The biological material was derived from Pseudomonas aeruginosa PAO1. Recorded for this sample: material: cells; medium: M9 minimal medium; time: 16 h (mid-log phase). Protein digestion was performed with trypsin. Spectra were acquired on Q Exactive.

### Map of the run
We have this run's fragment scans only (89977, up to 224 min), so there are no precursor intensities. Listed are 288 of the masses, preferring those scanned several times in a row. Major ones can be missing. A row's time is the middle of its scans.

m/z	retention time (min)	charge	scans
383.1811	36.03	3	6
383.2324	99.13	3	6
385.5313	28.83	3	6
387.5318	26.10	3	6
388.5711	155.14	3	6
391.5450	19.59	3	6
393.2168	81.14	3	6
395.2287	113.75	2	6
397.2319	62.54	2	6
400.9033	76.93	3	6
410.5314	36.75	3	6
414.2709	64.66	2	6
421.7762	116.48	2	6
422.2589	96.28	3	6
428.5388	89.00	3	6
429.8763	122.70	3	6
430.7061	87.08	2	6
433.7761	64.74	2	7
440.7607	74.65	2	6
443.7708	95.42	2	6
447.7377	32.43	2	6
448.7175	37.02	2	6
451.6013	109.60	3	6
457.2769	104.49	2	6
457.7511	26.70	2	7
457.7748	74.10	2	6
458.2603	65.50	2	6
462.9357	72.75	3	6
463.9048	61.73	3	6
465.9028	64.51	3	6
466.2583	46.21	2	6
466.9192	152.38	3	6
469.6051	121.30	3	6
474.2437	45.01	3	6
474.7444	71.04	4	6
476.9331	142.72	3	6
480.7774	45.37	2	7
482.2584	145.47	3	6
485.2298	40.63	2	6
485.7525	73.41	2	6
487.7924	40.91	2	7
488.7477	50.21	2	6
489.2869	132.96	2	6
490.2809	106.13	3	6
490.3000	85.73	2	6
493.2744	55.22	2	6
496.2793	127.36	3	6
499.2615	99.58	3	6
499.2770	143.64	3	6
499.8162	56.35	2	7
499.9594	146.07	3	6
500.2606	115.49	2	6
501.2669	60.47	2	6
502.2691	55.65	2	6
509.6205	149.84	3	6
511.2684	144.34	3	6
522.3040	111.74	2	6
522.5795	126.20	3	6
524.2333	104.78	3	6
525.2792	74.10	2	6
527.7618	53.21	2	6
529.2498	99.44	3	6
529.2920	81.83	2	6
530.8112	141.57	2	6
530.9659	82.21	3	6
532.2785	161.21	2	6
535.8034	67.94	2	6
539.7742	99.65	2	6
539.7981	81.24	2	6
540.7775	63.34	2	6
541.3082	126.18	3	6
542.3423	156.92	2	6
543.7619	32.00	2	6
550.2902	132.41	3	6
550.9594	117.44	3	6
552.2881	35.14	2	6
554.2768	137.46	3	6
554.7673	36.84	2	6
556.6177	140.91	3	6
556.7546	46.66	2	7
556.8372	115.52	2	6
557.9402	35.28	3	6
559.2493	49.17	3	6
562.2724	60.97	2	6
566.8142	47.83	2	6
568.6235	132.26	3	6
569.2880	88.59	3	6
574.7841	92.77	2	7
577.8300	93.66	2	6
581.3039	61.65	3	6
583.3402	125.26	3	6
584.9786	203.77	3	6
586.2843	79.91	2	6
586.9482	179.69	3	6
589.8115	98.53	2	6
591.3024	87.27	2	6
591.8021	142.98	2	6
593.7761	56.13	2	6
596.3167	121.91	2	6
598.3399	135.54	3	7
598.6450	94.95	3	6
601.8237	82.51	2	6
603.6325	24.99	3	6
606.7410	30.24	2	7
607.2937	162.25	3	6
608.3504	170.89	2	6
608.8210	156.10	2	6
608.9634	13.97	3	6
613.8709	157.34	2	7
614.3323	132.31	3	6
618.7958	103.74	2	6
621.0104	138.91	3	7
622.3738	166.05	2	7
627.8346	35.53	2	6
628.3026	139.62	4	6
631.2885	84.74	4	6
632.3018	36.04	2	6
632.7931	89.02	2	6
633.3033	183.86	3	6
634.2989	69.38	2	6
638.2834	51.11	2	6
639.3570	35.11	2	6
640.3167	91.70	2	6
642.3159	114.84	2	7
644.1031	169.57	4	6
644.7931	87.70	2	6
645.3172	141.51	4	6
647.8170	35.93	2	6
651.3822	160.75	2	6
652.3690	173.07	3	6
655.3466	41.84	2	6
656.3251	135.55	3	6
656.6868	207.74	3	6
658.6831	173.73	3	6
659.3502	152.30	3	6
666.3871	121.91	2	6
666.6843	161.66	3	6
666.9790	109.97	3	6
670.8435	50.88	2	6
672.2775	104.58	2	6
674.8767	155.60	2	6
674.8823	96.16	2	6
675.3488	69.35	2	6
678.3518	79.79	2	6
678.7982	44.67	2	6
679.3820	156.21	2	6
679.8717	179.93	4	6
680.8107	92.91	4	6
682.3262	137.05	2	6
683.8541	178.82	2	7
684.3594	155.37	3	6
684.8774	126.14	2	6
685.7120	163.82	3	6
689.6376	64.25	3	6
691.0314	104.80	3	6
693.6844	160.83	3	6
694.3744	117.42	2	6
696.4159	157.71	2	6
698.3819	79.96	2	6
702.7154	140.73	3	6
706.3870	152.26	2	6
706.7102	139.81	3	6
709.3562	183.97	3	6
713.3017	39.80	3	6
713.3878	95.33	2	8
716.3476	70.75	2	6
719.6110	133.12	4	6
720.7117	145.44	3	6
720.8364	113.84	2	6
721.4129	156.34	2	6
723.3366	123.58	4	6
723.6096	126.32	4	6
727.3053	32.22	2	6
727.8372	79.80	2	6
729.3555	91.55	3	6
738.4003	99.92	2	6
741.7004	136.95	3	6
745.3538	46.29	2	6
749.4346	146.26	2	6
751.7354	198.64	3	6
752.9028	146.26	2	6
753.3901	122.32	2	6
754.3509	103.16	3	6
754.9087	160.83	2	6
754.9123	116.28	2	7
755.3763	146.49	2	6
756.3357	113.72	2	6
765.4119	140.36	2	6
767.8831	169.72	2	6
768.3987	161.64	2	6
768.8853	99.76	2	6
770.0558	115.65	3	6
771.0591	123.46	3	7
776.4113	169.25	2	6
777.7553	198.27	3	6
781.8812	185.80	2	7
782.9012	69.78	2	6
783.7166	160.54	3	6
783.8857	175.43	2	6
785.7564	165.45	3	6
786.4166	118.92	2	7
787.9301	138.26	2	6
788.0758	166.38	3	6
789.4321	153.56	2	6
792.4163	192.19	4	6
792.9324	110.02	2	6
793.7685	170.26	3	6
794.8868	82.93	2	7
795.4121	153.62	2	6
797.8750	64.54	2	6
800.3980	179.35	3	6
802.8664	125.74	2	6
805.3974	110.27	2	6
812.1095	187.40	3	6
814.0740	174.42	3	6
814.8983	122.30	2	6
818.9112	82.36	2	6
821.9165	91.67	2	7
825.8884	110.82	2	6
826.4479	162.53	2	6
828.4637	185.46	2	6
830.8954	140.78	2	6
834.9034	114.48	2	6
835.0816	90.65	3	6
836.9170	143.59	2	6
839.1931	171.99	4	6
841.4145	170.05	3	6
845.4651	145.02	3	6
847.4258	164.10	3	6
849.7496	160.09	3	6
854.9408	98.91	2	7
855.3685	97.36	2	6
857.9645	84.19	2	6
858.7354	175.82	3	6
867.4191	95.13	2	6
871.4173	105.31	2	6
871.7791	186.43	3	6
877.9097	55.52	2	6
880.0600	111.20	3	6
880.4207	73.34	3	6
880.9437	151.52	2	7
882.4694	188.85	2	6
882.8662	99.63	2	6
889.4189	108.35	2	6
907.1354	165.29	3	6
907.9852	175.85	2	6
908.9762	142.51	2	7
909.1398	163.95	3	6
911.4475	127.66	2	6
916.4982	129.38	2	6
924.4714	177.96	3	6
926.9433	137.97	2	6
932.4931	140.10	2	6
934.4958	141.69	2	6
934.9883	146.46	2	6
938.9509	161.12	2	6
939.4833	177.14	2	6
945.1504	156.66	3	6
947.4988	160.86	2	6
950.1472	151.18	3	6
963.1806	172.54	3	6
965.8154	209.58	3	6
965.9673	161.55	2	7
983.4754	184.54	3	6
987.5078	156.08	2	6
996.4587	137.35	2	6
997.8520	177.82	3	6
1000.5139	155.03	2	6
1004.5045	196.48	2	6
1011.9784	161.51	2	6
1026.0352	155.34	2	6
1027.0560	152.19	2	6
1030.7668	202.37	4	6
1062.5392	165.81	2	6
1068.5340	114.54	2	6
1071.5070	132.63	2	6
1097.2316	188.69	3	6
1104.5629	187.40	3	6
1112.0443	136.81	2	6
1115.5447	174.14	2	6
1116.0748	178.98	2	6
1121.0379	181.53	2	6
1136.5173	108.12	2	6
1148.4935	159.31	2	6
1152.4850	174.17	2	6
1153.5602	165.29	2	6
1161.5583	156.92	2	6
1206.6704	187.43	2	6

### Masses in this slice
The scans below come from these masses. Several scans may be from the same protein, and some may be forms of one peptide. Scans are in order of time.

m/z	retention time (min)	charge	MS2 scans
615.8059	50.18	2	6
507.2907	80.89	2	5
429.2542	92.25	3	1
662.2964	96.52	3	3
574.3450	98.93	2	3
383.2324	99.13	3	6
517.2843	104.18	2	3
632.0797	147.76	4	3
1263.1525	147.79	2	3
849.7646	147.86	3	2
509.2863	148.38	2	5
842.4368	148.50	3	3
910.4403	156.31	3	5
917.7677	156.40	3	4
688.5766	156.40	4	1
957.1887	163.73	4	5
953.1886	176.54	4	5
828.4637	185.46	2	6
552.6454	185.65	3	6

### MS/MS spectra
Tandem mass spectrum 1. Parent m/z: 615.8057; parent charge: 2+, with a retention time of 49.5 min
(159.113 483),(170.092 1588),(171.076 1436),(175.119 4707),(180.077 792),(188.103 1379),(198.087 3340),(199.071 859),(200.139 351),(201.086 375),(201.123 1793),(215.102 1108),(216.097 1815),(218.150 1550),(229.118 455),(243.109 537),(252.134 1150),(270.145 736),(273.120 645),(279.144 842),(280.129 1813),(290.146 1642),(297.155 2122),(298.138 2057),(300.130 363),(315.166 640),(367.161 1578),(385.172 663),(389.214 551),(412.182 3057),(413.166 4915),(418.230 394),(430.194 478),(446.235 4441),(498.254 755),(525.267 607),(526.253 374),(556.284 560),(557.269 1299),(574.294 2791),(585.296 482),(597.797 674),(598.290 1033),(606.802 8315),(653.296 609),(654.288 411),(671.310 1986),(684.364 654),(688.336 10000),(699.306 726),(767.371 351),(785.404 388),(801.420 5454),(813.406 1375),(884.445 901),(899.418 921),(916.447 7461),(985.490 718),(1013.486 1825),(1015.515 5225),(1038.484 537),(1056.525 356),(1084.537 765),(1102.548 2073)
Top hit: QSVDINQGVDR [high, 99%]
From: S-adenosylmethionine synthase (metK, Q9I5Z0)
Peak labels:
(159.113 483) = unassigned,(170.092 1588) = unassigned,(171.076 1436) = unassigned,(175.119 4707) = y1,(180.077 792) = unassigned,(188.103 1379) = a2,(198.087 3340) = b2-H2O,(199.071 859) = b2-NH3,(200.139 351) = unassigned,(201.086 375) = unassigned,(201.123 1793) = internal DI-CO,(215.102 1108) = internal VD,(216.097 1815) = b2,(218.150 1550) = unassigned,(229.118 455) = internal DI,(243.109 537) = internal NQ,(252.134 1150) = unassigned,(270.145 736) = unassigned,(273.120 645) = y2-NH3,(279.144 842) = unassigned,(280.129 1813) = unassigned,(290.146 1642) = y2,(297.155 2122) = b3-H2O,(298.138 2057) = b3-NH3,(300.130 363) = internal NQG,(315.166 640) = b3,(367.161 1578) = unassigned,(385.172 663) = unassigned,(389.214 551) = y3,(412.182 3057) = b4-H2O,(413.166 4915) = b4-NH3,(418.230 394) = unassigned,(430.194 478) = b4,(446.235 4441) = y4,(498.254 755) = unassigned,(525.267 607) = b5-H2O,(526.253 374) = b5-NH3,(556.284 560) = y5-H2O,(557.269 1299) = y5-NH3,(574.294 2791) = y5,(585.296 482) = unassigned,(597.797 674) = unassigned,(598.290 1033) = unassigned,(606.802 8315) = p-H2O^2,(653.296 609) = unassigned,(654.288 411) = unassigned,(671.310 1986) = y6-NH3,(684.364 654) = unassigned,(688.336 10000) = y6,(699.306 726) = unassigned,(767.371 351) = b7-H2O,(785.404 388) = unassigned,(801.420 5454) = y7,(813.406 1375) = unassigned,(884.445 901) = unassigned,(899.418 921) = y8-NH3,(916.447 7461) = y8,(985.490 718) = unassigned,(1013.486 1825) = unassigned,(1015.515 5225) = y9,(1038.484 537) = b10-H2O,(1056.525 356) = unassigned,(1084.537 765) = y10-H2O,(1102.548 2073) = y10

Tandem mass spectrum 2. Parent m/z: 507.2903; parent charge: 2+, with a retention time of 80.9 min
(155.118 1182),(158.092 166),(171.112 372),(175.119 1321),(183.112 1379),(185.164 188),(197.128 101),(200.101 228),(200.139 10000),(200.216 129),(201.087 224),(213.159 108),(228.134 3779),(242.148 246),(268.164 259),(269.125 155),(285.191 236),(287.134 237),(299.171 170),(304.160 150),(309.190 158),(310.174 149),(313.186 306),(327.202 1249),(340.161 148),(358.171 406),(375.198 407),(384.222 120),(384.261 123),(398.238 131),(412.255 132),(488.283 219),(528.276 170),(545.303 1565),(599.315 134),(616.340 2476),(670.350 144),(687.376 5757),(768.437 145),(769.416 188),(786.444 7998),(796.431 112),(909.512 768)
Top hit: NIVAAGLAER [high, 99%]
From: S-adenosylmethionine synthase (metK, Q9I5Z0)
Peak labels:
(155.118 1182) = unassigned,(158.092 166) = y1-NH3,(171.112 372) = internal VA,(175.119 1321) = y1,(183.112 1379) = unassigned,(185.164 188) = internal IV-CO,(197.128 101) = unassigned,(200.101 228) = internal AAG,(200.139 10000) = a2,(200.216 129) = unassigned,(201.087 224) = internal AE,(213.159 108) = internal IV,(228.134 3779) = b2,(242.148 246) = internal VAA,(268.164 259) = unassigned,(269.125 155) = unassigned,(285.191 236) = unassigned,(287.134 237) = y2-NH3,(299.171 170) = internal VAAG,(304.160 150) = y2,(309.190 158) = b3-H2O,(310.174 149) = b3-NH3,(313.186 306) = internal AAGL,(327.202 1249) = b3,(340.161 148) = unassigned,(358.171 406) = y3-NH3,(375.198 407) = y3,(384.222 120) = unassigned,(384.261 123) = unassigned,(398.238 131) = b4,(412.255 132) = unassigned,(488.283 219) = y4,(528.276 170) = y5-NH3,(545.303 1565) = y5,(599.315 134) = y6-NH3,(616.340 2476) = y6,(670.350 144) = y7-NH3,(687.376 5757) = y7,(768.437 145) = y8-H2O,(769.416 188) = y8-NH3,(786.444 7998) = y8,(796.431 112) = unassigned,(909.512 768) = unassigned

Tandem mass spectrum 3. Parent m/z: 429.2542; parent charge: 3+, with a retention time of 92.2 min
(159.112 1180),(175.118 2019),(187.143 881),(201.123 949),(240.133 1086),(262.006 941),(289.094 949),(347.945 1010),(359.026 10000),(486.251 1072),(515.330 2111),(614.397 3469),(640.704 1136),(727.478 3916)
Top hit: VSDEKIVQLVR [fairly high, 90%]
From: S-adenosylmethionine synthase (metK, Q9I5Z0)
Peak labels:
(159.112 1180) = a2,(175.118 2019) = y1,(187.143 881) = unassigned,(201.123 949) = unassigned,(240.133 1086) = unassigned,(262.006 941) = unassigned,(289.094 949) = unassigned,(347.945 1010) = unassigned,(359.026 10000) = unassigned,(486.251 1072) = unassigned,(515.330 2111) = y4,(614.397 3469) = y5,(640.704 1136) = unassigned,(727.478 3916) = y6

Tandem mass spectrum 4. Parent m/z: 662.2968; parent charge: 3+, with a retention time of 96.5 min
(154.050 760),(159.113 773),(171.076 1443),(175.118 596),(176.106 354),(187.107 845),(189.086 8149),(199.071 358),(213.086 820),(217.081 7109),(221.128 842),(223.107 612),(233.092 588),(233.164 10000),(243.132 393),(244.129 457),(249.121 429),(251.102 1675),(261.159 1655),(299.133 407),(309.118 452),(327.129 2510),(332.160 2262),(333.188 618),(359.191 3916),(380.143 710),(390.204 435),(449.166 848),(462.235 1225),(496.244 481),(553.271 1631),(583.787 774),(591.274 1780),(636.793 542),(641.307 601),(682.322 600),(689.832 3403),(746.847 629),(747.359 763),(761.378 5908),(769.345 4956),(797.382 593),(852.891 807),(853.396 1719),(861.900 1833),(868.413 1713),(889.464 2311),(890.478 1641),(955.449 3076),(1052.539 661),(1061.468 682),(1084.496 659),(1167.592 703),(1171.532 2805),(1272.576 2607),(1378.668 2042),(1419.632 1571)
Top hit: SEYSVFTSESVSEGHPDK [high, 99%]
From: S-adenosylmethionine synthase (metK, Q9I5Z0)
Peak labels:
(154.050 760) = unassigned,(159.113 773) = internal SV-CO,(171.076 1443) = unassigned,(175.118 596) = unassigned,(176.106 354) = unassigned,(187.107 845) = internal SV,(189.086 8149) = a2,(199.071 358) = b2-H2O,(213.086 820) = internal PD,(217.081 7109) = b2,(221.128 842) = internal FT-CO,(223.107 612) = internal YS-CO,(233.092 588) = internal YS-H2O,(233.164 10000) = unassigned,(243.132 393) = unassigned,(244.129 457) = y2-H2O,(249.121 429) = internal FT,(251.102 1675) = internal YS,(261.159 1655) = unassigned,(299.133 407) = unassigned,(309.118 452) = unassigned,(327.129 2510) = unassigned,(332.160 2262) = unassigned,(333.188 618) = unassigned,(359.191 3916) = y3,(380.143 710) = b3,(390.204 435) = unassigned,(449.166 848) = b4-H2O,(462.235 1225) = unassigned,(496.244 481) = y4,(553.271 1631) = y5,(583.787 774) = unassigned,(591.274 1780) = unassigned,(636.793 542) = y12^2,(641.307 601) = unassigned,(682.322 600) = y6,(689.832 3403) = unassigned,(746.847 629) = unassigned,(747.359 763) = unassigned,(761.378 5908) = unassigned,(769.345 4956) = y7,(797.382 593) = unassigned,(852.891 807) = unassigned,(853.396 1719) = unassigned,(861.900 1833) = unassigned,(868.413 1713) = y8,(889.464 2311) = unassigned,(890.478 1641) = unassigned,(955.449 3076) = y9,(1052.539 661) = unassigned,(1061.468 682) = unassigned,(1084.496 659) = y10,(1167.592 703) = unassigned,(1171.532 2805) = y11,(1272.576 2607) = y12,(1378.668 2042) = unassigned,(1419.632 1571) = y13
Apparently also in the isolation window: FIETNPDNYKGIEESAR/3 at m/z 661.65, with 175.118 (y1); 261.159 (b2); 333.188 (y3); 390.204 (b3); 591.274 (y5); 761.378 (y7); 1052.539 (y9)

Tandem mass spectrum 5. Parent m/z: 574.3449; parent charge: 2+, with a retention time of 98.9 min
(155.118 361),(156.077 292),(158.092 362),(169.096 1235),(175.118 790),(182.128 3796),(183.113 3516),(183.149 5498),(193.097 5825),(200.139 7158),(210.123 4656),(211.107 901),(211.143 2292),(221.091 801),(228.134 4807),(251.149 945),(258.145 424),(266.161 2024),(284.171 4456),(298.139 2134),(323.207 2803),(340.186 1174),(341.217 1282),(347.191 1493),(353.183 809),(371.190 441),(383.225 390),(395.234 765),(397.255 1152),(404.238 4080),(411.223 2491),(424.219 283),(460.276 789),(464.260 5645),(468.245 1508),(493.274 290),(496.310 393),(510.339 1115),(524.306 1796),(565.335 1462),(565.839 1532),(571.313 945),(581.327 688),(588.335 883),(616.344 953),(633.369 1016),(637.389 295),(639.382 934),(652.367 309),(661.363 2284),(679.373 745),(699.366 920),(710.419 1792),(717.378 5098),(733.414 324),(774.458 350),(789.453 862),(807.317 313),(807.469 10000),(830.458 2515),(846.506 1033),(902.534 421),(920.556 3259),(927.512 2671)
Top hit: QVLPAELLHK [high, 99%]
From: S-adenosylmethionine synthase (metK, Q9I5Z0)
Peak labels:
(155.118 361) = unassigned,(156.077 292) = unassigned,(158.092 362) = unassigned,(169.096 1235) = internal PA,(175.118 790) = unassigned,(182.128 3796) = unassigned,(183.113 3516) = unassigned,(183.149 5498) = internal LP-CO,(193.097 5825) = unassigned,(200.139 7158) = a2,(210.123 4656) = b2-H2O,(211.107 901) = b2-NH3,(211.143 2292) = internal LP,(221.091 801) = unassigned,(228.134 4807) = b2,(251.149 945) = internal LH,(258.145 424) = unassigned,(266.161 2024) = y2-H2O,(284.171 4456) = y2,(298.139 2134) = internal PAE,(323.207 2803) = b3-H2O,(340.186 1174) = unassigned,(341.217 1282) = b3,(347.191 1493) = unassigned,(353.183 809) = unassigned,(371.190 441) = unassigned,(383.225 390) = unassigned,(395.234 765) = y7-H2O^2,(397.255 1152) = y3,(404.238 4080) = y7^2,(411.223 2491) = internal LPAE,(424.219 283) = unassigned,(460.276 789) = unassigned,(464.260 5645) = unassigned,(468.245 1508) = unassigned,(493.274 290) = internal ELLH,(496.310 393) = unassigned,(510.339 1115) = y4,(524.306 1796) = internal PAELL,(565.335 1462) = p-H2O^2,(565.839 1532) = p-H2O^2 isotope,(571.313 945) = unassigned,(581.327 688) = unassigned,(588.335 883) = unassigned,(616.344 953) = unassigned,(633.369 1016) = unassigned,(637.389 295) = unassigned,(639.382 934) = y5,(652.367 309) = unassigned,(661.363 2284) = internal PAELLH,(679.373 745) = unassigned,(699.366 920) = unassigned,(710.419 1792) = y6,(717.378 5098) = unassigned,(733.414 324) = unassigned,(774.458 350) = unassigned,(789.453 862) = y7-H2O,(807.317 313) = unassigned,(807.469 10000) = y7,(830.458 2515) = unassigned,(846.506 1033) = b8-H2O,(902.534 421) = unassigned,(920.556 3259) = y8,(927.512 2671) = unassigned
Apparently also in the isolation window: GYPIEQLAEK/2 at m/z 574.30, with 221.091 (b2); 347.191 (y3); 460.276 (y4); 588.335 (y5); 717.378 (y6); 830.458 (y7); 927.512 (y8)

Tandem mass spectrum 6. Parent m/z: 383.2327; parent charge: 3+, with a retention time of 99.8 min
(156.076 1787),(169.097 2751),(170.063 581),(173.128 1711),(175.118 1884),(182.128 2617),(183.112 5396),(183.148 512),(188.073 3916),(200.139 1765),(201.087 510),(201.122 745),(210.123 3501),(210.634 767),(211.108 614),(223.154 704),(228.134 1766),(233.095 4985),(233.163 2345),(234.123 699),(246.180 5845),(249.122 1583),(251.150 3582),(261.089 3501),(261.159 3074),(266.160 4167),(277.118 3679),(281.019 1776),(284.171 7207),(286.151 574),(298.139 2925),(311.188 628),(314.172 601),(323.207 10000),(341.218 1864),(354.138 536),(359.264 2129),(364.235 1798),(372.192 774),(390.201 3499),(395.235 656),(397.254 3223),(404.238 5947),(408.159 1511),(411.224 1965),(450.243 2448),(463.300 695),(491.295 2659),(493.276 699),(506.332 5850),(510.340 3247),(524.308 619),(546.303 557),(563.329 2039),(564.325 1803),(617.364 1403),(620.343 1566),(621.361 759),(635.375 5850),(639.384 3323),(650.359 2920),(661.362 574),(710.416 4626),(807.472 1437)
The same neutral mass as scan 5, in a different charge state. The peaks in common include scan 5's b3, y2, y3, y4, y5, y6, y7 and y7^2.
Top hit: QVLPAELLHK [high, 99%]
From: S-adenosylmethionine synthase (metK, Q9I5Z0)
Peak labels:
(156.076 1787) = unassigned,(169.097 2751) = unassigned,(170.063 581) = unassigned,(173.128 1711) = unassigned,(175.118 1884) = unassigned,(182.128 2617) = unassigned,(183.112 5396) = unassigned,(183.148 512) = unassigned,(188.073 3916) = unassigned,(200.139 1765) = a2,(201.087 510) = unassigned,(201.122 745) = unassigned,(210.123 3501) = b2-H2O,(210.634 767) = unassigned,(211.108 614) = b2-NH3,(223.154 704) = unassigned,(228.134 1766) = b2,(233.095 4985) = unassigned,(233.163 2345) = unassigned,(234.123 699) = unassigned,(246.180 5845) = unassigned,(249.122 1583) = unassigned,(251.150 3582) = unassigned,(261.089 3501) = unassigned,(261.159 3074) = unassigned,(266.160 4167) = y2-H2O,(277.118 3679) = unassigned,(281.019 1776) = unassigned,(284.171 7207) = y2,(286.151 574) = unassigned,(298.139 2925) = internal PAE,(311.188 628) = y5-H2O^2,(314.172 601) = internal AEL,(323.207 10000) = b3-H2O,(341.218 1864) = b3,(354.138 536) = unassigned,(359.264 2129) = unassigned,(364.235 1798) = internal LLH,(372.192 774) = unassigned,(390.201 3499) = unassigned,(395.235 656) = y7-H2O^2,(397.254 3223) = y3,(404.238 5947) = y7^2,(408.159 1511) = unassigned,(411.224 1965) = internal LPAE,(450.243 2448) = unassigned,(463.300 695) = unassigned,(491.295 2659) = b5-H2O,(493.276 699) = internal ELLH,(506.332 5850) = unassigned,(510.340 3247) = y4,(524.308 619) = internal PAELL,(546.303 557) = unassigned,(563.329 2039) = unassigned,(564.325 1803) = unassigned,(617.364 1403) = unassigned,(620.343 1566) = b6-H2O,(621.361 759) = y5-H2O,(635.375 5850) = unassigned,(639.384 3323) = y5,(650.359 2920) = unassigned,(661.362 574) = internal PAELLH,(710.416 4626) = y6,(807.472 1437) = y7

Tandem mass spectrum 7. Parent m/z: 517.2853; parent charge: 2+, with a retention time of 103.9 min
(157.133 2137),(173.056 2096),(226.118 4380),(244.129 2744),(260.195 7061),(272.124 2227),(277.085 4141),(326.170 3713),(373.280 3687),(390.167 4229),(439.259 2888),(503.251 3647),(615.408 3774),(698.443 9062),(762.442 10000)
Top hit: DGVM[+15.9949]ELIIK [high, 99%]
From: S-adenosylmethionine synthase (metK, Q9I5Z0)
Peak labels:
(157.133 2137) = unassigned,(173.056 2096) = b2,(226.118 4380) = unassigned,(244.129 2744) = a3,(260.195 7061) = y2,(272.124 2227) = b3,(277.085 4141) = internal M[+15.9949]E,(326.170 3713) = unassigned,(373.280 3687) = y3,(390.167 4229) = internal M[+15.9949]EL,(439.259 2888) = unassigned,(503.251 3647) = internal M[+15.9949]ELI,(615.408 3774) = y5,(698.443 9062) = y6-CH4SO,(762.442 10000) = y6

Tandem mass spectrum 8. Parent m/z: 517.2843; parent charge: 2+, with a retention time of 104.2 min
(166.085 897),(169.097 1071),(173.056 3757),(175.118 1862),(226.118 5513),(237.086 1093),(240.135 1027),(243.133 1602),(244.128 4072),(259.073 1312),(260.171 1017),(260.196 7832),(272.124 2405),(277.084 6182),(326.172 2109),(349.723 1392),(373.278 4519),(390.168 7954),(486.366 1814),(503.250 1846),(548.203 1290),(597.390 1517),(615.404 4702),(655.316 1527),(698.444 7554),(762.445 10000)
Same precursor as scan 7 and at about the same time. Shared peaks include scan 7's b2, b3, y2, y3, y5 and y6.
Top hit: DGVM[+15.9949]ELIIK [high, 99%]
From: S-adenosylmethionine synthase (metK, Q9I5Z0)
Peak labels:
(166.085 897) = unassigned,(169.097 1071) = unassigned,(173.056 3757) = b2,(175.118 1862) = unassigned,(226.118 5513) = unassigned,(237.086 1093) = unassigned,(240.135 1027) = unassigned,(243.133 1602) = internal EL,(244.128 4072) = a3,(259.073 1312) = internal M[+15.9949]E-H2O,(260.171 1017) = unassigned,(260.196 7832) = y2,(272.124 2405) = b3,(277.084 6182) = internal M[+15.9949]E,(326.172 2109) = unassigned,(349.723 1392) = unassigned,(373.278 4519) = y3,(390.168 7954) = internal M[+15.9949]EL,(486.366 1814) = y4,(503.250 1846) = internal M[+15.9949]ELI,(548.203 1290) = b5,(597.390 1517) = y5-H2O,(615.404 4702) = y5,(655.316 1527) = unassigned,(698.444 7554) = y6-CH4SO,(762.445 10000) = y6

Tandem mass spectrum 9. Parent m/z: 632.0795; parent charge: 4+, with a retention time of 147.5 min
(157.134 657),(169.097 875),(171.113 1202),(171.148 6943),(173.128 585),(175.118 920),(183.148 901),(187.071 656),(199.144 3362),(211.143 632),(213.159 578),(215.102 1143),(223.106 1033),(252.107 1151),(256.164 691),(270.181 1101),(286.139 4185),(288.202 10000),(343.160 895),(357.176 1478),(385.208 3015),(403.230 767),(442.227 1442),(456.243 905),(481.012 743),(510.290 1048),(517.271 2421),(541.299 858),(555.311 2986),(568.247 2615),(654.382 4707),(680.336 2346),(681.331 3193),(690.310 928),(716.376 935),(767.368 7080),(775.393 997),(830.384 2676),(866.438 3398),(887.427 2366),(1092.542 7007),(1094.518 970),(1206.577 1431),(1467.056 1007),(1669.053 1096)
Top hit: VVGIDAVVLSTQHNPEVSYNDLR [high, 99%]
From: S-adenosylmethionine synthase (metK, Q9I5Z0)
Peak labels:
(157.134 657) = unassigned,(169.097 875) = unassigned,(171.113 1202) = internal GI,(171.148 6943) = a2,(173.128 585) = unassigned,(175.118 920) = y1,(183.148 901) = unassigned,(187.071 656) = internal DA,(199.144 3362) = b2,(211.143 632) = unassigned,(213.159 578) = internal VL,(215.102 1143) = unassigned,(223.106 1033) = unassigned,(252.107 1151) = internal HN,(256.164 691) = b3,(270.181 1101) = internal VGI,(286.139 4185) = internal GID,(288.202 10000) = y2,(343.160 895) = internal NDL,(357.176 1478) = internal GIDA,(385.208 3015) = internal VGID,(403.230 767) = y3,(442.227 1442) = unassigned,(456.243 905) = unassigned,(481.012 743) = unassigned,(510.290 1048) = unassigned,(517.271 2421) = y4,(541.299 858) = unassigned,(555.311 2986) = b6,(568.247 2615) = unassigned,(654.382 4707) = b7,(680.336 2346) = y5,(681.331 3193) = unassigned,(690.310 928) = internal PEVSYN,(716.376 935) = unassigned,(767.368 7080) = y6,(775.393 997) = unassigned,(830.384 2676) = y14^2,(866.438 3398) = y7,(887.427 2366) = unassigned,(1092.542 7007) = y9,(1094.518 970) = unassigned,(1206.577 1431) = y10,(1467.056 1007) = unassigned,(1669.053 1096) = unassigned

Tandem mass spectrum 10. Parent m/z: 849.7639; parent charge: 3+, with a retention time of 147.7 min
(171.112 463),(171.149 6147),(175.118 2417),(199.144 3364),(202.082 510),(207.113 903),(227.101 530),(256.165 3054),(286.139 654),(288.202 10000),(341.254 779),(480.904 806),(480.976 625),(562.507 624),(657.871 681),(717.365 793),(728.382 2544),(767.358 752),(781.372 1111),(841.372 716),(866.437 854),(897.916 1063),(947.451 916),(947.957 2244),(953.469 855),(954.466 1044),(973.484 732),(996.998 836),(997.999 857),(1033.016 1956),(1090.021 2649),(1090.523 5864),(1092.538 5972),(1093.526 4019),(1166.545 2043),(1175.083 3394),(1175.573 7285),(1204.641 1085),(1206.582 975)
Top hit: no peptide assigned

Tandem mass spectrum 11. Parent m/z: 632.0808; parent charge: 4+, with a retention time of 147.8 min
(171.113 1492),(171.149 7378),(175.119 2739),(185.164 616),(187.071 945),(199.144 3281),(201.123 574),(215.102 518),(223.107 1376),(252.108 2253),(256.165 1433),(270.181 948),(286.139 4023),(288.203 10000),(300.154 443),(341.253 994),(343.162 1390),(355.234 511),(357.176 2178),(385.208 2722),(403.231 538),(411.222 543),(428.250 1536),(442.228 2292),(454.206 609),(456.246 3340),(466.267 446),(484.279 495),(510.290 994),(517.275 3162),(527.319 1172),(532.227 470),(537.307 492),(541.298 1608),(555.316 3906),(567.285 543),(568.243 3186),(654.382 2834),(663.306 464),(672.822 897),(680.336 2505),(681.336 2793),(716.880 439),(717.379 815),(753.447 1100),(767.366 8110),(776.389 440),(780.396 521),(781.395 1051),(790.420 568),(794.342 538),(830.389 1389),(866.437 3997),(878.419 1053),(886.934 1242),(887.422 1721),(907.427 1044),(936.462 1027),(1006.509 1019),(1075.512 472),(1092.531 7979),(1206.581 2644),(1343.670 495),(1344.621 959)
The same precursor as scan 9 and at about the same time. Recurring here: that scan's y3, y4, y5, y6, y7, y9, y10 and y14^2.
Top hit: VVGIDAVVLSTQHNPEVSYNDLR [high, 99%]
From: S-adenosylmethionine synthase (metK, Q9I5Z0)
Peak labels:
(171.113 1492) = internal GI,(171.149 7378) = a2,(175.119 2739) = y1,(185.164 616) = unassigned,(187.071 945) = internal DA,(199.144 3281) = b2,(201.123 574) = internal LS,(215.102 518) = unassigned,(223.107 1376) = unassigned,(252.108 2253) = internal HN,(256.165 1433) = b3,(270.181 948) = internal VGI,(286.139 4023) = internal GID,(288.203 10000) = y2,(300.154 443) = internal IDA,(341.253 994) = unassigned,(343.162 1390) = internal NDL,(355.234 511) = unassigned,(357.176 2178) = internal GIDA,(385.208 2722) = internal VGID,(403.231 538) = y3,(411.222 543) = unassigned,(428.250 1536) = unassigned,(442.228 2292) = unassigned,(454.206 609) = internal STQH,(456.246 3340) = unassigned,(466.267 446) = b5-H2O,(484.279 495) = b5,(510.290 994) = unassigned,(517.275 3162) = y4,(527.319 1172) = a6,(532.227 470) = unassigned,(537.307 492) = b6-H2O,(541.298 1608) = unassigned,(555.316 3906) = b6,(567.285 543) = unassigned,(568.243 3186) = unassigned,(654.382 2834) = b7,(663.306 464) = y5-NH3,(672.822 897) = unassigned,(680.336 2505) = y5,(681.336 2793) = y18^3,(716.880 439) = unassigned,(717.379 815) = b14^2,(753.447 1100) = b8,(767.366 8110) = y6,(776.389 440) = y21^3,(780.396 521) = unassigned,(781.395 1051) = unassigned,(790.420 568) = unassigned,(794.342 538) = unassigned,(830.389 1389) = y14^2,(866.437 3997) = y7,(878.419 1053) = y15-NH3^2,(886.934 1242) = y15^2,(887.422 1721) = unassigned,(907.427 1044) = unassigned,(936.462 1027) = y16^2,(1006.509 1019) = unassigned,(1075.512 472) = y9-NH3,(1092.531 7979) = y9,(1206.581 2644) = y10,(1343.670 495) = unassigned,(1344.621 959) = unassigned

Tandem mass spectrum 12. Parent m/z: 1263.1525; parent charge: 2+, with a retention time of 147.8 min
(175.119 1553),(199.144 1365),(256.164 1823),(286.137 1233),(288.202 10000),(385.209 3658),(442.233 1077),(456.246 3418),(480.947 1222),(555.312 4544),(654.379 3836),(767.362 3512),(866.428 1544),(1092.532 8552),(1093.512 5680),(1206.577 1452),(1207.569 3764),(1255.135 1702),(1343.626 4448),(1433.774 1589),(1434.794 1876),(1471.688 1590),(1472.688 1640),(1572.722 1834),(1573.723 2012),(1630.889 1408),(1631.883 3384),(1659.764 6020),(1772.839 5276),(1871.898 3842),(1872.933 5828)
The same neutral mass as scan 9, at another charge and at about the same time. Recurring here: that scan's b6, b7, y1, y2, y6, y7, y9 and y10.
Top hit: VVGIDAVVLSTQHNPEVSYNDLR [high, 99%]
From: S-adenosylmethionine synthase (metK, Q9I5Z0)
Peak labels:
(175.119 1553) = y1,(199.144 1365) = b2,(256.164 1823) = b3,(286.137 1233) = internal GID,(288.202 10000) = y2,(385.209 3658) = internal VGID,(442.233 1077) = unassigned,(456.246 3418) = unassigned,(480.947 1222) = unassigned,(555.312 4544) = b6,(654.379 3836) = b7,(767.362 3512) = y6,(866.428 1544) = y7,(1092.532 8552) = y9,(1093.512 5680) = unassigned,(1206.577 1452) = y10,(1207.569 3764) = unassigned,(1255.135 1702) = unassigned,(1343.626 4448) = y11,(1433.774 1589) = b14,(1434.794 1876) = unassigned,(1471.688 1590) = y12,(1472.688 1640) = y12 isotope,(1572.722 1834) = y13,(1573.723 2012) = y13 isotope,(1630.889 1408) = unassigned,(1631.883 3384) = unassigned,(1659.764 6020) = y14,(1772.839 5276) = y15,(1871.898 3842) = y16,(1872.933 5828) = unassigned

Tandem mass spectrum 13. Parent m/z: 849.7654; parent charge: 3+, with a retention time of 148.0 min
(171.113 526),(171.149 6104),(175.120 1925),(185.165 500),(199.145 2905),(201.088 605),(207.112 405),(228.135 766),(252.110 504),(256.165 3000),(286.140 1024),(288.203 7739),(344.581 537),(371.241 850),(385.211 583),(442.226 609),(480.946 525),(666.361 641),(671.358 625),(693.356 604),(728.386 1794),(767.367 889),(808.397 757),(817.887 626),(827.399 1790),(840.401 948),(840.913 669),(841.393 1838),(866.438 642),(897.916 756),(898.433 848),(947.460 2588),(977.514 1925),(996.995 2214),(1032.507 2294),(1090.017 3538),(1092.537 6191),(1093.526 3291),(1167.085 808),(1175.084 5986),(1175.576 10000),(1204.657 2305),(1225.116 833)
Top hit: no peptide assigned

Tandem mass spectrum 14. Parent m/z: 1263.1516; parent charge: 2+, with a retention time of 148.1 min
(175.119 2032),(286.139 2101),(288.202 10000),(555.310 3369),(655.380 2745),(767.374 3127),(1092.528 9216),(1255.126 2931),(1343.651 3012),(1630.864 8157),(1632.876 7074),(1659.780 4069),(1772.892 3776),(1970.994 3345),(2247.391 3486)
The same neutral mass as scan 9, at another charge. The peaks in common include scan 9's b6, y1, y2, y6 and y9.
Top hit: VVGIDAVVLSTQHNPEVSYNDLR [fairly high, 90%]
From: S-adenosylmethionine synthase (metK, Q9I5Z0)
Peak labels:
(175.119 2032) = y1,(286.139 2101) = internal GID,(288.202 10000) = y2,(555.310 3369) = b6,(655.380 2745) = unassigned,(767.374 3127) = y6,(1092.528 9216) = y9,(1255.126 2931) = unassigned,(1343.651 3012) = y11,(1630.864 8157) = unassigned,(1632.876 7074) = unassigned,(1659.780 4069) = y14,(1772.892 3776) = y15,(1970.994 3345) = y17,(2247.391 3486) = unassigned

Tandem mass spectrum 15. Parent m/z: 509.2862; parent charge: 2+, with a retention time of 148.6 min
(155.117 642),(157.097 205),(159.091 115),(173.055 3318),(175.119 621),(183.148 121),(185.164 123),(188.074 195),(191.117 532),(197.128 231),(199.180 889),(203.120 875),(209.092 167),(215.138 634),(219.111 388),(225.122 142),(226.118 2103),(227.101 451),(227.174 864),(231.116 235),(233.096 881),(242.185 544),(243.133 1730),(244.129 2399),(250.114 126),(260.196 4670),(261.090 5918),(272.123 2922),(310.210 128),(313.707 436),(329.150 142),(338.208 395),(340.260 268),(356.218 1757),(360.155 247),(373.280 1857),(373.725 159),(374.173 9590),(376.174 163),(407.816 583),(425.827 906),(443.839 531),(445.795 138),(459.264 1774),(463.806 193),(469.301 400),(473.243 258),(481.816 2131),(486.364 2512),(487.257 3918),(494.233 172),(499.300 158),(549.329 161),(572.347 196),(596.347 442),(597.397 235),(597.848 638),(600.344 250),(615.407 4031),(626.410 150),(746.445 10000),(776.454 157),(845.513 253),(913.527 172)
Relative to scan 8, the neutral mass is about 16.00 Da lighter. Shared peaks include that scan's b2, b3, y2, y3, y4 and y5. Moved by the same mass: that scan's y6 to 746.445.
Top hit: DGVMELIIK [high, 99%]
From: S-adenosylmethionine synthase (metK, Q9I5Z0)
Peak labels:
(155.117 642) = unassigned,(157.097 205) = internal GV,(159.091 115) = unassigned,(173.055 3318) = b2,(175.119 621) = unassigned,(183.148 121) = unassigned,(185.164 123) = unassigned,(188.074 195) = unassigned,(191.117 532) = unassigned,(197.128 231) = unassigned,(199.180 889) = internal LI-CO,(203.120 875) = internal VM-CO,(209.092 167) = unassigned,(215.138 634) = internal EL-CO,(219.111 388) = unassigned,(225.122 142) = internal EL-H2O,(226.118 2103) = unassigned,(227.101 451) = unassigned,(227.174 864) = internal LI,(231.116 235) = internal VM,(233.096 881) = internal ME-CO,(242.185 544) = y2-H2O,(243.133 1730) = internal EL,(244.129 2399) = a3,(250.114 126) = unassigned,(260.196 4670) = y2,(261.090 5918) = internal ME,(272.123 2922) = b3,(310.210 128) = unassigned,(313.707 436) = unassigned,(329.150 142) = unassigned,(338.208 395) = internal ELI-H2O,(340.260 268) = internal LII,(356.218 1757) = internal ELI,(360.155 247) = internal VME,(373.280 1857) = y3,(373.725 159) = y6^2,(374.173 9590) = internal MEL,(376.174 163) = unassigned,(407.816 583) = unassigned,(425.827 906) = unassigned,(443.839 531) = unassigned,(445.795 138) = unassigned,(459.264 1774) = unassigned,(463.806 193) = unassigned,(469.301 400) = internal ELII,(473.243 258) = internal VMEL,(481.816 2131) = unassigned,(486.364 2512) = y4,(487.257 3918) = internal MELI,(494.233 172) = unassigned,(499.300 158) = unassigned,(549.329 161) = unassigned,(572.347 196) = unassigned,(596.347 442) = unassigned,(597.397 235) = y5-H2O,(597.848 638) = unassigned,(600.344 250) = unassigned,(615.407 4031) = y5,(626.410 150) = unassigned,(746.445 10000) = y6,(776.454 157) = unassigned,(845.513 253) = y7,(913.527 172) = unassigned

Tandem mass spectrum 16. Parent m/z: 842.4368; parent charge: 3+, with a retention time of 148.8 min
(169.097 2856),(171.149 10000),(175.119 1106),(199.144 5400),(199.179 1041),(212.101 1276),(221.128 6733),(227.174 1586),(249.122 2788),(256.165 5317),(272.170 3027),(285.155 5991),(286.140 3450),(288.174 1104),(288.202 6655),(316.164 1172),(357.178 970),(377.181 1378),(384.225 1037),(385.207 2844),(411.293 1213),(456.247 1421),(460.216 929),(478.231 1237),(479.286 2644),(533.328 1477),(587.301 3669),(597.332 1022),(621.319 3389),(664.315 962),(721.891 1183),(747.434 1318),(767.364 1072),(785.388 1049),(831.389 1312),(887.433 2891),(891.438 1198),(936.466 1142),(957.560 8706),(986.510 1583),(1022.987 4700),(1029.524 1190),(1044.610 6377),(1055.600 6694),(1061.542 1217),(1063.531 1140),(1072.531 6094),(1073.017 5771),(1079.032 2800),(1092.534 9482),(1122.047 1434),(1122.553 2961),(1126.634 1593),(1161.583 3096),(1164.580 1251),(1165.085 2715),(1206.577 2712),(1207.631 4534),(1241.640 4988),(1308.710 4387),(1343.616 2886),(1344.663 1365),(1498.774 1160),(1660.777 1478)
The same neutral mass as scan 14, in a different charge state. Recurring here: that scan's y1, y2, y6 and y9.
Top hit: VVGIDAVVLSTQHNPEVSYNDLR [fairly high, 90%]
From: S-adenosylmethionine synthase (metK, Q9I5Z0)
Peak labels:
(169.097 2856) = unassigned,(171.149 10000) = a2,(175.119 1106) = y1,(199.144 5400) = b2,(199.179 1041) = unassigned,(212.101 1276) = unassigned,(221.128 6733) = unassigned,(227.174 1586) = unassigned,(249.122 2788) = unassigned,(256.165 5317) = b3,(272.170 3027) = unassigned,(285.155 5991) = unassigned,(286.140 3450) = internal GID,(288.174 1104) = unassigned,(288.202 6655) = y2,(316.164 1172) = unassigned,(357.178 970) = internal GIDA,(377.181 1378) = unassigned,(384.225 1037) = unassigned,(385.207 2844) = internal VGID,(411.293 1213) = unassigned,(456.247 1421) = unassigned,(460.216 929) = unassigned,(478.231 1237) = unassigned,(479.286 2644) = unassigned,(533.328 1477) = unassigned,(587.301 3669) = unassigned,(597.332 1022) = unassigned,(621.319 3389) = unassigned,(664.315 962) = unassigned,(721.891 1183) = unassigned,(747.434 1318) = unassigned,(767.364 1072) = y6,(785.388 1049) = unassigned,(831.389 1312) = unassigned,(887.433 2891) = unassigned,(891.438 1198) = unassigned,(936.466 1142) = y16^2,(957.560 8706) = unassigned,(986.510 1583) = unassigned,(1022.987 4700) = unassigned,(1029.524 1190) = unassigned,(1044.610 6377) = unassigned,(1055.600 6694) = unassigned,(1061.542 1217) = unassigned,(1063.531 1140) = unassigned,(1072.531 6094) = unassigned,(1073.017 5771) = unassigned,(1079.032 2800) = y19^2,(1092.534 9482) = y9,(1122.047 1434) = unassigned,(1122.553 2961) = unassigned,(1126.634 1593) = unassigned,(1161.583 3096) = unassigned,(1164.580 1251) = unassigned,(1165.085 2715) = unassigned,(1206.577 2712) = y10,(1207.631 4534) = unassigned,(1241.640 4988) = unassigned,(1308.710 4387) = unassigned,(1343.616 2886) = y11,(1344.663 1365) = unassigned,(1498.774 1160) = unassigned,(1660.777 1478) = unassigned

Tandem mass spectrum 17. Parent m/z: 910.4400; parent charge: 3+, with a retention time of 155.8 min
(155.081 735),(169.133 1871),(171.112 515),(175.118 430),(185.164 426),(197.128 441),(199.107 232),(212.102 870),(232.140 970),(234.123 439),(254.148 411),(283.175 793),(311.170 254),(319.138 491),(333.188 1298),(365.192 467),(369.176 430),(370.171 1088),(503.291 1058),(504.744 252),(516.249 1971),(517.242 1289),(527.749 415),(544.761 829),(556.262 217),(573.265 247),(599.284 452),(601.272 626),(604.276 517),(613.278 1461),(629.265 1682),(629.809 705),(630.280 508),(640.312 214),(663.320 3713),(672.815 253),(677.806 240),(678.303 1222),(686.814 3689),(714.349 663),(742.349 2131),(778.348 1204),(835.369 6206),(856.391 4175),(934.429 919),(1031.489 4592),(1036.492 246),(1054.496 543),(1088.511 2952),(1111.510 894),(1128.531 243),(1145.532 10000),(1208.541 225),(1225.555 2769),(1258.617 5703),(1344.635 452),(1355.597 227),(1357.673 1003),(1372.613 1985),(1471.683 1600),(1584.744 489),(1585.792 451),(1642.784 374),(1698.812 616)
Top hit: DTQFHINPTGNFVIGGPVGDC[+57.0215]GLTGR [high, 99%]
From: S-adenosylmethionine synthase (metK, Q9I5Z0)
Peak labels:
(155.081 735) = internal GP,(169.133 1871) = internal PV-CO,(171.112 515) = internal IG,(175.118 430) = y1,(185.164 426) = unassigned,(197.128 441) = internal PV,(199.107 232) = internal PT,(212.102 870) = internal NP,(232.140 970) = y2,(234.123 439) = unassigned,(254.148 411) = internal GPV,(283.175 793) = unassigned,(311.170 254) = internal GGPV,(319.138 491) = internal GNF,(333.188 1298) = y3,(365.192 467) = internal HIN,(369.176 430) = internal PVGD,(370.171 1088) = internal NPTG,(503.291 1058) = y5,(504.744 252) = unassigned,(516.249 1971) = y10^2,(517.242 1289) = unassigned,(527.749 415) = b9^2,(544.761 829) = y11^2,(556.262 217) = b10^2,(573.265 247) = y12^2,(599.284 452) = unassigned,(601.272 626) = a5,(604.276 517) = b11-H2O^2,(613.278 1461) = b11^2,(629.265 1682) = b5,(629.809 705) = y13^2,(630.280 508) = unassigned,(640.312 214) = unassigned,(663.320 3713) = y6,(672.815 253) = unassigned,(677.806 240) = b12-H2O^2,(678.303 1222) = b12-NH3^2,(686.814 3689) = b12^2,(714.349 663) = a6,(742.349 2131) = b6,(778.348 1204) = y7,(835.369 6206) = y8,(856.391 4175) = b7,(934.429 919) = y9,(1031.489 4592) = y10,(1036.492 246) = unassigned,(1054.496 543) = b9,(1088.511 2952) = y11,(1111.510 894) = b10,(1128.531 243) = unassigned,(1145.532 10000) = y12,(1208.541 225) = unassigned,(1225.555 2769) = b11,(1258.617 5703) = y13,(1344.635 452) = a12,(1355.597 227) = b12-NH3,(1357.673 1003) = y14,(1372.613 1985) = b12,(1471.683 1600) = b13,(1584.744 489) = unassigned,(1585.792 451) = unassigned,(1642.784 374) = unassigned,(1698.812 616) = b16

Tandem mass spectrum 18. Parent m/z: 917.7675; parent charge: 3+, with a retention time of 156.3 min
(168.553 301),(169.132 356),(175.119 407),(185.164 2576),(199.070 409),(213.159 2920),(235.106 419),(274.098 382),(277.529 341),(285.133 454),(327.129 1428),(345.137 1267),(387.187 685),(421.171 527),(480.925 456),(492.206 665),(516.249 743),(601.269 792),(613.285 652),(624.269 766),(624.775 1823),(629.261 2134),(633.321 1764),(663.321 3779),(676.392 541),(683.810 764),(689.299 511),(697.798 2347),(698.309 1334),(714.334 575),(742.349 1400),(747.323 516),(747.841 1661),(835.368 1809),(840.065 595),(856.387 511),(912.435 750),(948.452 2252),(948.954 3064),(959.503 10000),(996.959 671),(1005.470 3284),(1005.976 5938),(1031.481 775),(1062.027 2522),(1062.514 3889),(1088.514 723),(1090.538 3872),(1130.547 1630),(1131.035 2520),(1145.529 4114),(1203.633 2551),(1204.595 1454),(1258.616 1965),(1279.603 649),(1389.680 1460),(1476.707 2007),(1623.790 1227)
Top hit: no peptide assigned

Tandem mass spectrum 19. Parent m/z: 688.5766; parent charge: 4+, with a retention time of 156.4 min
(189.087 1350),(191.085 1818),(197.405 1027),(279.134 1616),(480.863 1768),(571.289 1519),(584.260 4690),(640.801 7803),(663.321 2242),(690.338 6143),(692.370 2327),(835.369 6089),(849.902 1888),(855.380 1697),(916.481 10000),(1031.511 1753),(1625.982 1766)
Top hit: unassigned

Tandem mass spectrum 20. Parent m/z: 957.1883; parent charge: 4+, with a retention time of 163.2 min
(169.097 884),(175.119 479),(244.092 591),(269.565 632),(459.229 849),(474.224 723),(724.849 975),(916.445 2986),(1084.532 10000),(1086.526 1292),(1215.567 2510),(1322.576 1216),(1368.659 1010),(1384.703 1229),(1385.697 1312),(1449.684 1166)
Top hit: AKPEDQGAGDQGLM[+15.9949]FGYASNETDVLMPAPIC[+57.0215]FSHR [low, 55%] / other [low, 45%]
From: S-adenosylmethionine synthase (metK, Q9I5Z0), if the peptide is right
Peak labels:
(169.097 884) = internal PA,(175.119 479) = y1,(244.092 591) = internal DQ,(269.565 632) = unassigned,(459.229 849) = internal DVLM,(474.224 723) = unassigned,(724.849 975) = unassigned,(916.445 2986) = y7,(1084.532 10000) = y9,(1086.526 1292) = unassigned,(1215.567 2510) = y10,(1322.576 1216) = unassigned,(1368.659 1010) = unassigned,(1384.703 1229) = unassigned,(1385.697 1312) = unassigned,(1449.684 1166) = unassigned

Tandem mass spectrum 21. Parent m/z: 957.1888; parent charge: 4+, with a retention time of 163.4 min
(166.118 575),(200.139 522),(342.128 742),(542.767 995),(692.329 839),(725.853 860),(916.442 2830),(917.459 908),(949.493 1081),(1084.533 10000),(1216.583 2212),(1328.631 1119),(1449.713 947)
Top hit: AKPEDQGAGDQGLM[+15.9949]FGYASNETDVLMPAPIC[+57.0215]FSHR [very low, 30%] / AKPEDQGAGDQGLMFGYASNETDVLM[+15.9949]PAPIC[+57.0215]FSHR [very low, 30%] / other [low, 40%]
Too few site-determining ions to place the modification firmly.
From: S-adenosylmethionine synthase (metK, Q9I5Z0), if the peptide is right
Peak labels, taking the likeliest candidate:
(166.118 575) = unassigned,(200.139 522) = b2,(342.128 742) = internal PED,(542.767 995) = y9^2,(692.329 839) = unassigned,(725.853 860) = unassigned,(916.442 2830) = y7,(917.459 908) = unassigned,(949.493 1081) = unassigned,(1084.533 10000) = y9,(1216.583 2212) = unassigned,(1328.631 1119) = unassigned,(1449.713 947) = unassigned

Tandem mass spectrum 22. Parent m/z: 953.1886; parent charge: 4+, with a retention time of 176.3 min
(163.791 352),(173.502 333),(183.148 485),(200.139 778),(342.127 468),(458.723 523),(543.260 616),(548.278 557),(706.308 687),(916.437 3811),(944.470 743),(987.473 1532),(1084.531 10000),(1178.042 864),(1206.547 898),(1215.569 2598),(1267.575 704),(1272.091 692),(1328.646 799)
Top hit: AKPEDQGAGDQGLMFGYASNETDVLMPAPIC[+57.0215]FSHR [fairly high, 90%]
From: S-adenosylmethionine synthase (metK, Q9I5Z0)
Peak labels:
(163.791 352) = unassigned,(173.502 333) = unassigned,(183.148 485) = unassigned,(200.139 778) = b2,(342.127 468) = internal PED,(458.723 523) = y7^2,(543.260 616) = unassigned,(548.278 557) = unassigned,(706.308 687) = y5,(916.437 3811) = y7,(944.470 743) = unassigned,(987.473 1532) = y8,(1084.531 10000) = y9,(1178.042 864) = unassigned,(1206.547 898) = y21^2,(1215.569 2598) = y10,(1267.575 704) = b13,(1272.091 692) = y22^2,(1328.646 799) = y11

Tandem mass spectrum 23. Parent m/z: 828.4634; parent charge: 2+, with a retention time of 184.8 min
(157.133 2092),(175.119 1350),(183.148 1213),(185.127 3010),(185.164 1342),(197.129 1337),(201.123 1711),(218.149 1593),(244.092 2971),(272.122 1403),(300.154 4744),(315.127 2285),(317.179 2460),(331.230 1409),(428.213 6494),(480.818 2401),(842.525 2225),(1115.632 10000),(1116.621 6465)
Top hit: IADQISDAVLDAIIAK [fairly high, 90%]
From: S-adenosylmethionine synthase (metK, Q9I5Z0)
Peak labels:
(157.133 2092) = a2,(175.119 1350) = unassigned,(183.148 1213) = unassigned,(185.127 3010) = b2,(185.164 1342) = unassigned,(197.129 1337) = unassigned,(201.123 1711) = y2-NH3,(218.149 1593) = y2,(244.092 2971) = internal DQ,(272.122 1403) = unassigned,(300.154 4744) = b3,(315.127 2285) = internal ADQ,(317.179 2460) = unassigned,(331.230 1409) = y3,(428.213 6494) = b4,(480.818 2401) = unassigned,(842.525 2225) = y8,(1115.632 10000) = y11,(1116.621 6465) = unassigned

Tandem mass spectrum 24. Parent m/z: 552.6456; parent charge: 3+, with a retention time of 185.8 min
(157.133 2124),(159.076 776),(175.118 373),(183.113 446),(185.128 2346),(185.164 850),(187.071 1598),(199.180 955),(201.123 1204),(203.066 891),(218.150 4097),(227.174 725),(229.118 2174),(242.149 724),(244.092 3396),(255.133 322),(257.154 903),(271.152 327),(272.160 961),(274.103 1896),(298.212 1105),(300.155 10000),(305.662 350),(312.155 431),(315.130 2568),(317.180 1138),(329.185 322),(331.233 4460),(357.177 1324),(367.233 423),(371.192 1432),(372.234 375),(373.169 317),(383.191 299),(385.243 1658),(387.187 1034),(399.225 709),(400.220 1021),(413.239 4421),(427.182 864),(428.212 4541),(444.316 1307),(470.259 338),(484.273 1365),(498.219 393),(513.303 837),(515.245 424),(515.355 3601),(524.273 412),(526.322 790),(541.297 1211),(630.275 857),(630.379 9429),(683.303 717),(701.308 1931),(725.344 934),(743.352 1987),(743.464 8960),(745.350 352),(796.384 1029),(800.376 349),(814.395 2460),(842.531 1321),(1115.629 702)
Same neutral mass as scan 23, in a different charge state. Recurring here: scan 23's b2, b3, b4, y2, y3, y8 and y11.
Top hit: IADQISDAVLDAIIAK [high, 99%]
From: S-adenosylmethionine synthase (metK, Q9I5Z0)
Peak labels:
(157.133 2124) = a2,(159.076 776) = internal AD-CO,(175.118 373) = unassigned,(183.113 446) = unassigned,(185.128 2346) = b2,(185.164 850) = unassigned,(187.071 1598) = internal AD,(199.180 955) = internal II-CO,(201.123 1204) = y2-NH3,(203.066 891) = internal SD,(218.150 4097) = y2,(227.174 725) = internal II,(229.118 2174) = internal LD,(242.149 724) = internal QI,(244.092 3396) = internal DQ,(255.133 322) = unassigned,(257.154 903) = unassigned,(271.152 327) = unassigned,(272.160 961) = a3,(274.103 1896) = internal SDA,(298.212 1105) = internal AII,(300.155 10000) = b3,(305.662 350) = unassigned,(312.155 431) = unassigned,(315.130 2568) = internal ADQ,(317.180 1138) = unassigned,(329.185 322) = unassigned,(331.233 4460) = y3,(357.177 1324) = internal DQI,(367.233 423) = unassigned,(371.192 1432) = unassigned,(372.234 375) = y7^2,(373.169 317) = internal SDAV,(383.191 299) = unassigned,(385.243 1658) = unassigned,(387.187 1034) = internal ISDA,(399.225 709) = internal DAVL,(400.220 1021) = a4,(413.239 4421) = internal LDAI,(427.182 864) = unassigned,(428.212 4541) = b4,(444.316 1307) = y4,(470.259 338) = unassigned,(484.273 1365) = unassigned,(498.219 393) = unassigned,(513.303 837) = a5,(515.245 424) = unassigned,(515.355 3601) = y5,(524.273 412) = b5-NH3,(526.322 790) = unassigned,(541.297 1211) = b5,(630.275 857) = unassigned,(630.379 9429) = y6,(683.303 717) = unassigned,(701.308 1931) = unassigned,(725.344 934) = b7-H2O,(743.352 1987) = b7,(743.464 8960) = y7,(745.350 352) = unassigned,(796.384 1029) = b8-H2O,(800.376 349) = unassigned,(814.395 2460) = b8,(842.531 1321) = y8,(1115.629 702) = y11

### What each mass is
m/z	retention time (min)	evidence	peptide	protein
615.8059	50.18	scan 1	QSVDINQGVDR	metK
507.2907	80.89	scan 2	NIVAAGLAER	metK
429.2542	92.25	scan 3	VSDEKIVQLVR	metK
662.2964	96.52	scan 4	SEYSVFTSESVSEGHPDK	metK
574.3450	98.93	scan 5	QVLPAELLHK	metK
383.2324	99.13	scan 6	QVLPAELLHK	metK
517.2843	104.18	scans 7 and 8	DGVM[+15.9949]ELIIK	metK
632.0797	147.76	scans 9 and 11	VVGIDAVVLSTQHNPEVSYNDLR	metK
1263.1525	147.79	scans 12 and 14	VVGIDAVVLSTQHNPEVSYNDLR	metK
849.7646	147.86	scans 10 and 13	unknown	-
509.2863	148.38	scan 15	DGVMELIIK	metK
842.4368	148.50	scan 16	VVGIDAVVLSTQHNPEVSYNDLR	metK
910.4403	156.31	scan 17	DTQFHINPTGNFVIGGPVGDC[+57.0215]GLTGR	metK
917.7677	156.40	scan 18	unknown	-
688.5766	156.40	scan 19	unknown	-
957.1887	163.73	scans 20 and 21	AKPEDQGAGDQGLM[+15.9949]FGYASNETDVLMPAPIC[+57.0215]FSHR (uncertain)	metK, if the peptide is right
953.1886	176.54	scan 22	AKPEDQGAGDQGLMFGYASNETDVLMPAPIC[+57.0215]FSHR	metK
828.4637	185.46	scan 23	IADQISDAVLDAIIAK	metK
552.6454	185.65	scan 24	IADQISDAVLDAIIAK	metK

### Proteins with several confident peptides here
- Scans 1, 2, 3, 4, 5, 6, 7, 8, 9, 11, 12, 14, 15, 16, 17, 22, 23 and 24: 10 peptides of S-adenosylmethionine synthase (metK, Q9I5Z0). These scans cover residues 2-35, 100-145, 179-246, 286-295 and 322-332 of its 396 residues. Scans 20 and 21 may belong here too.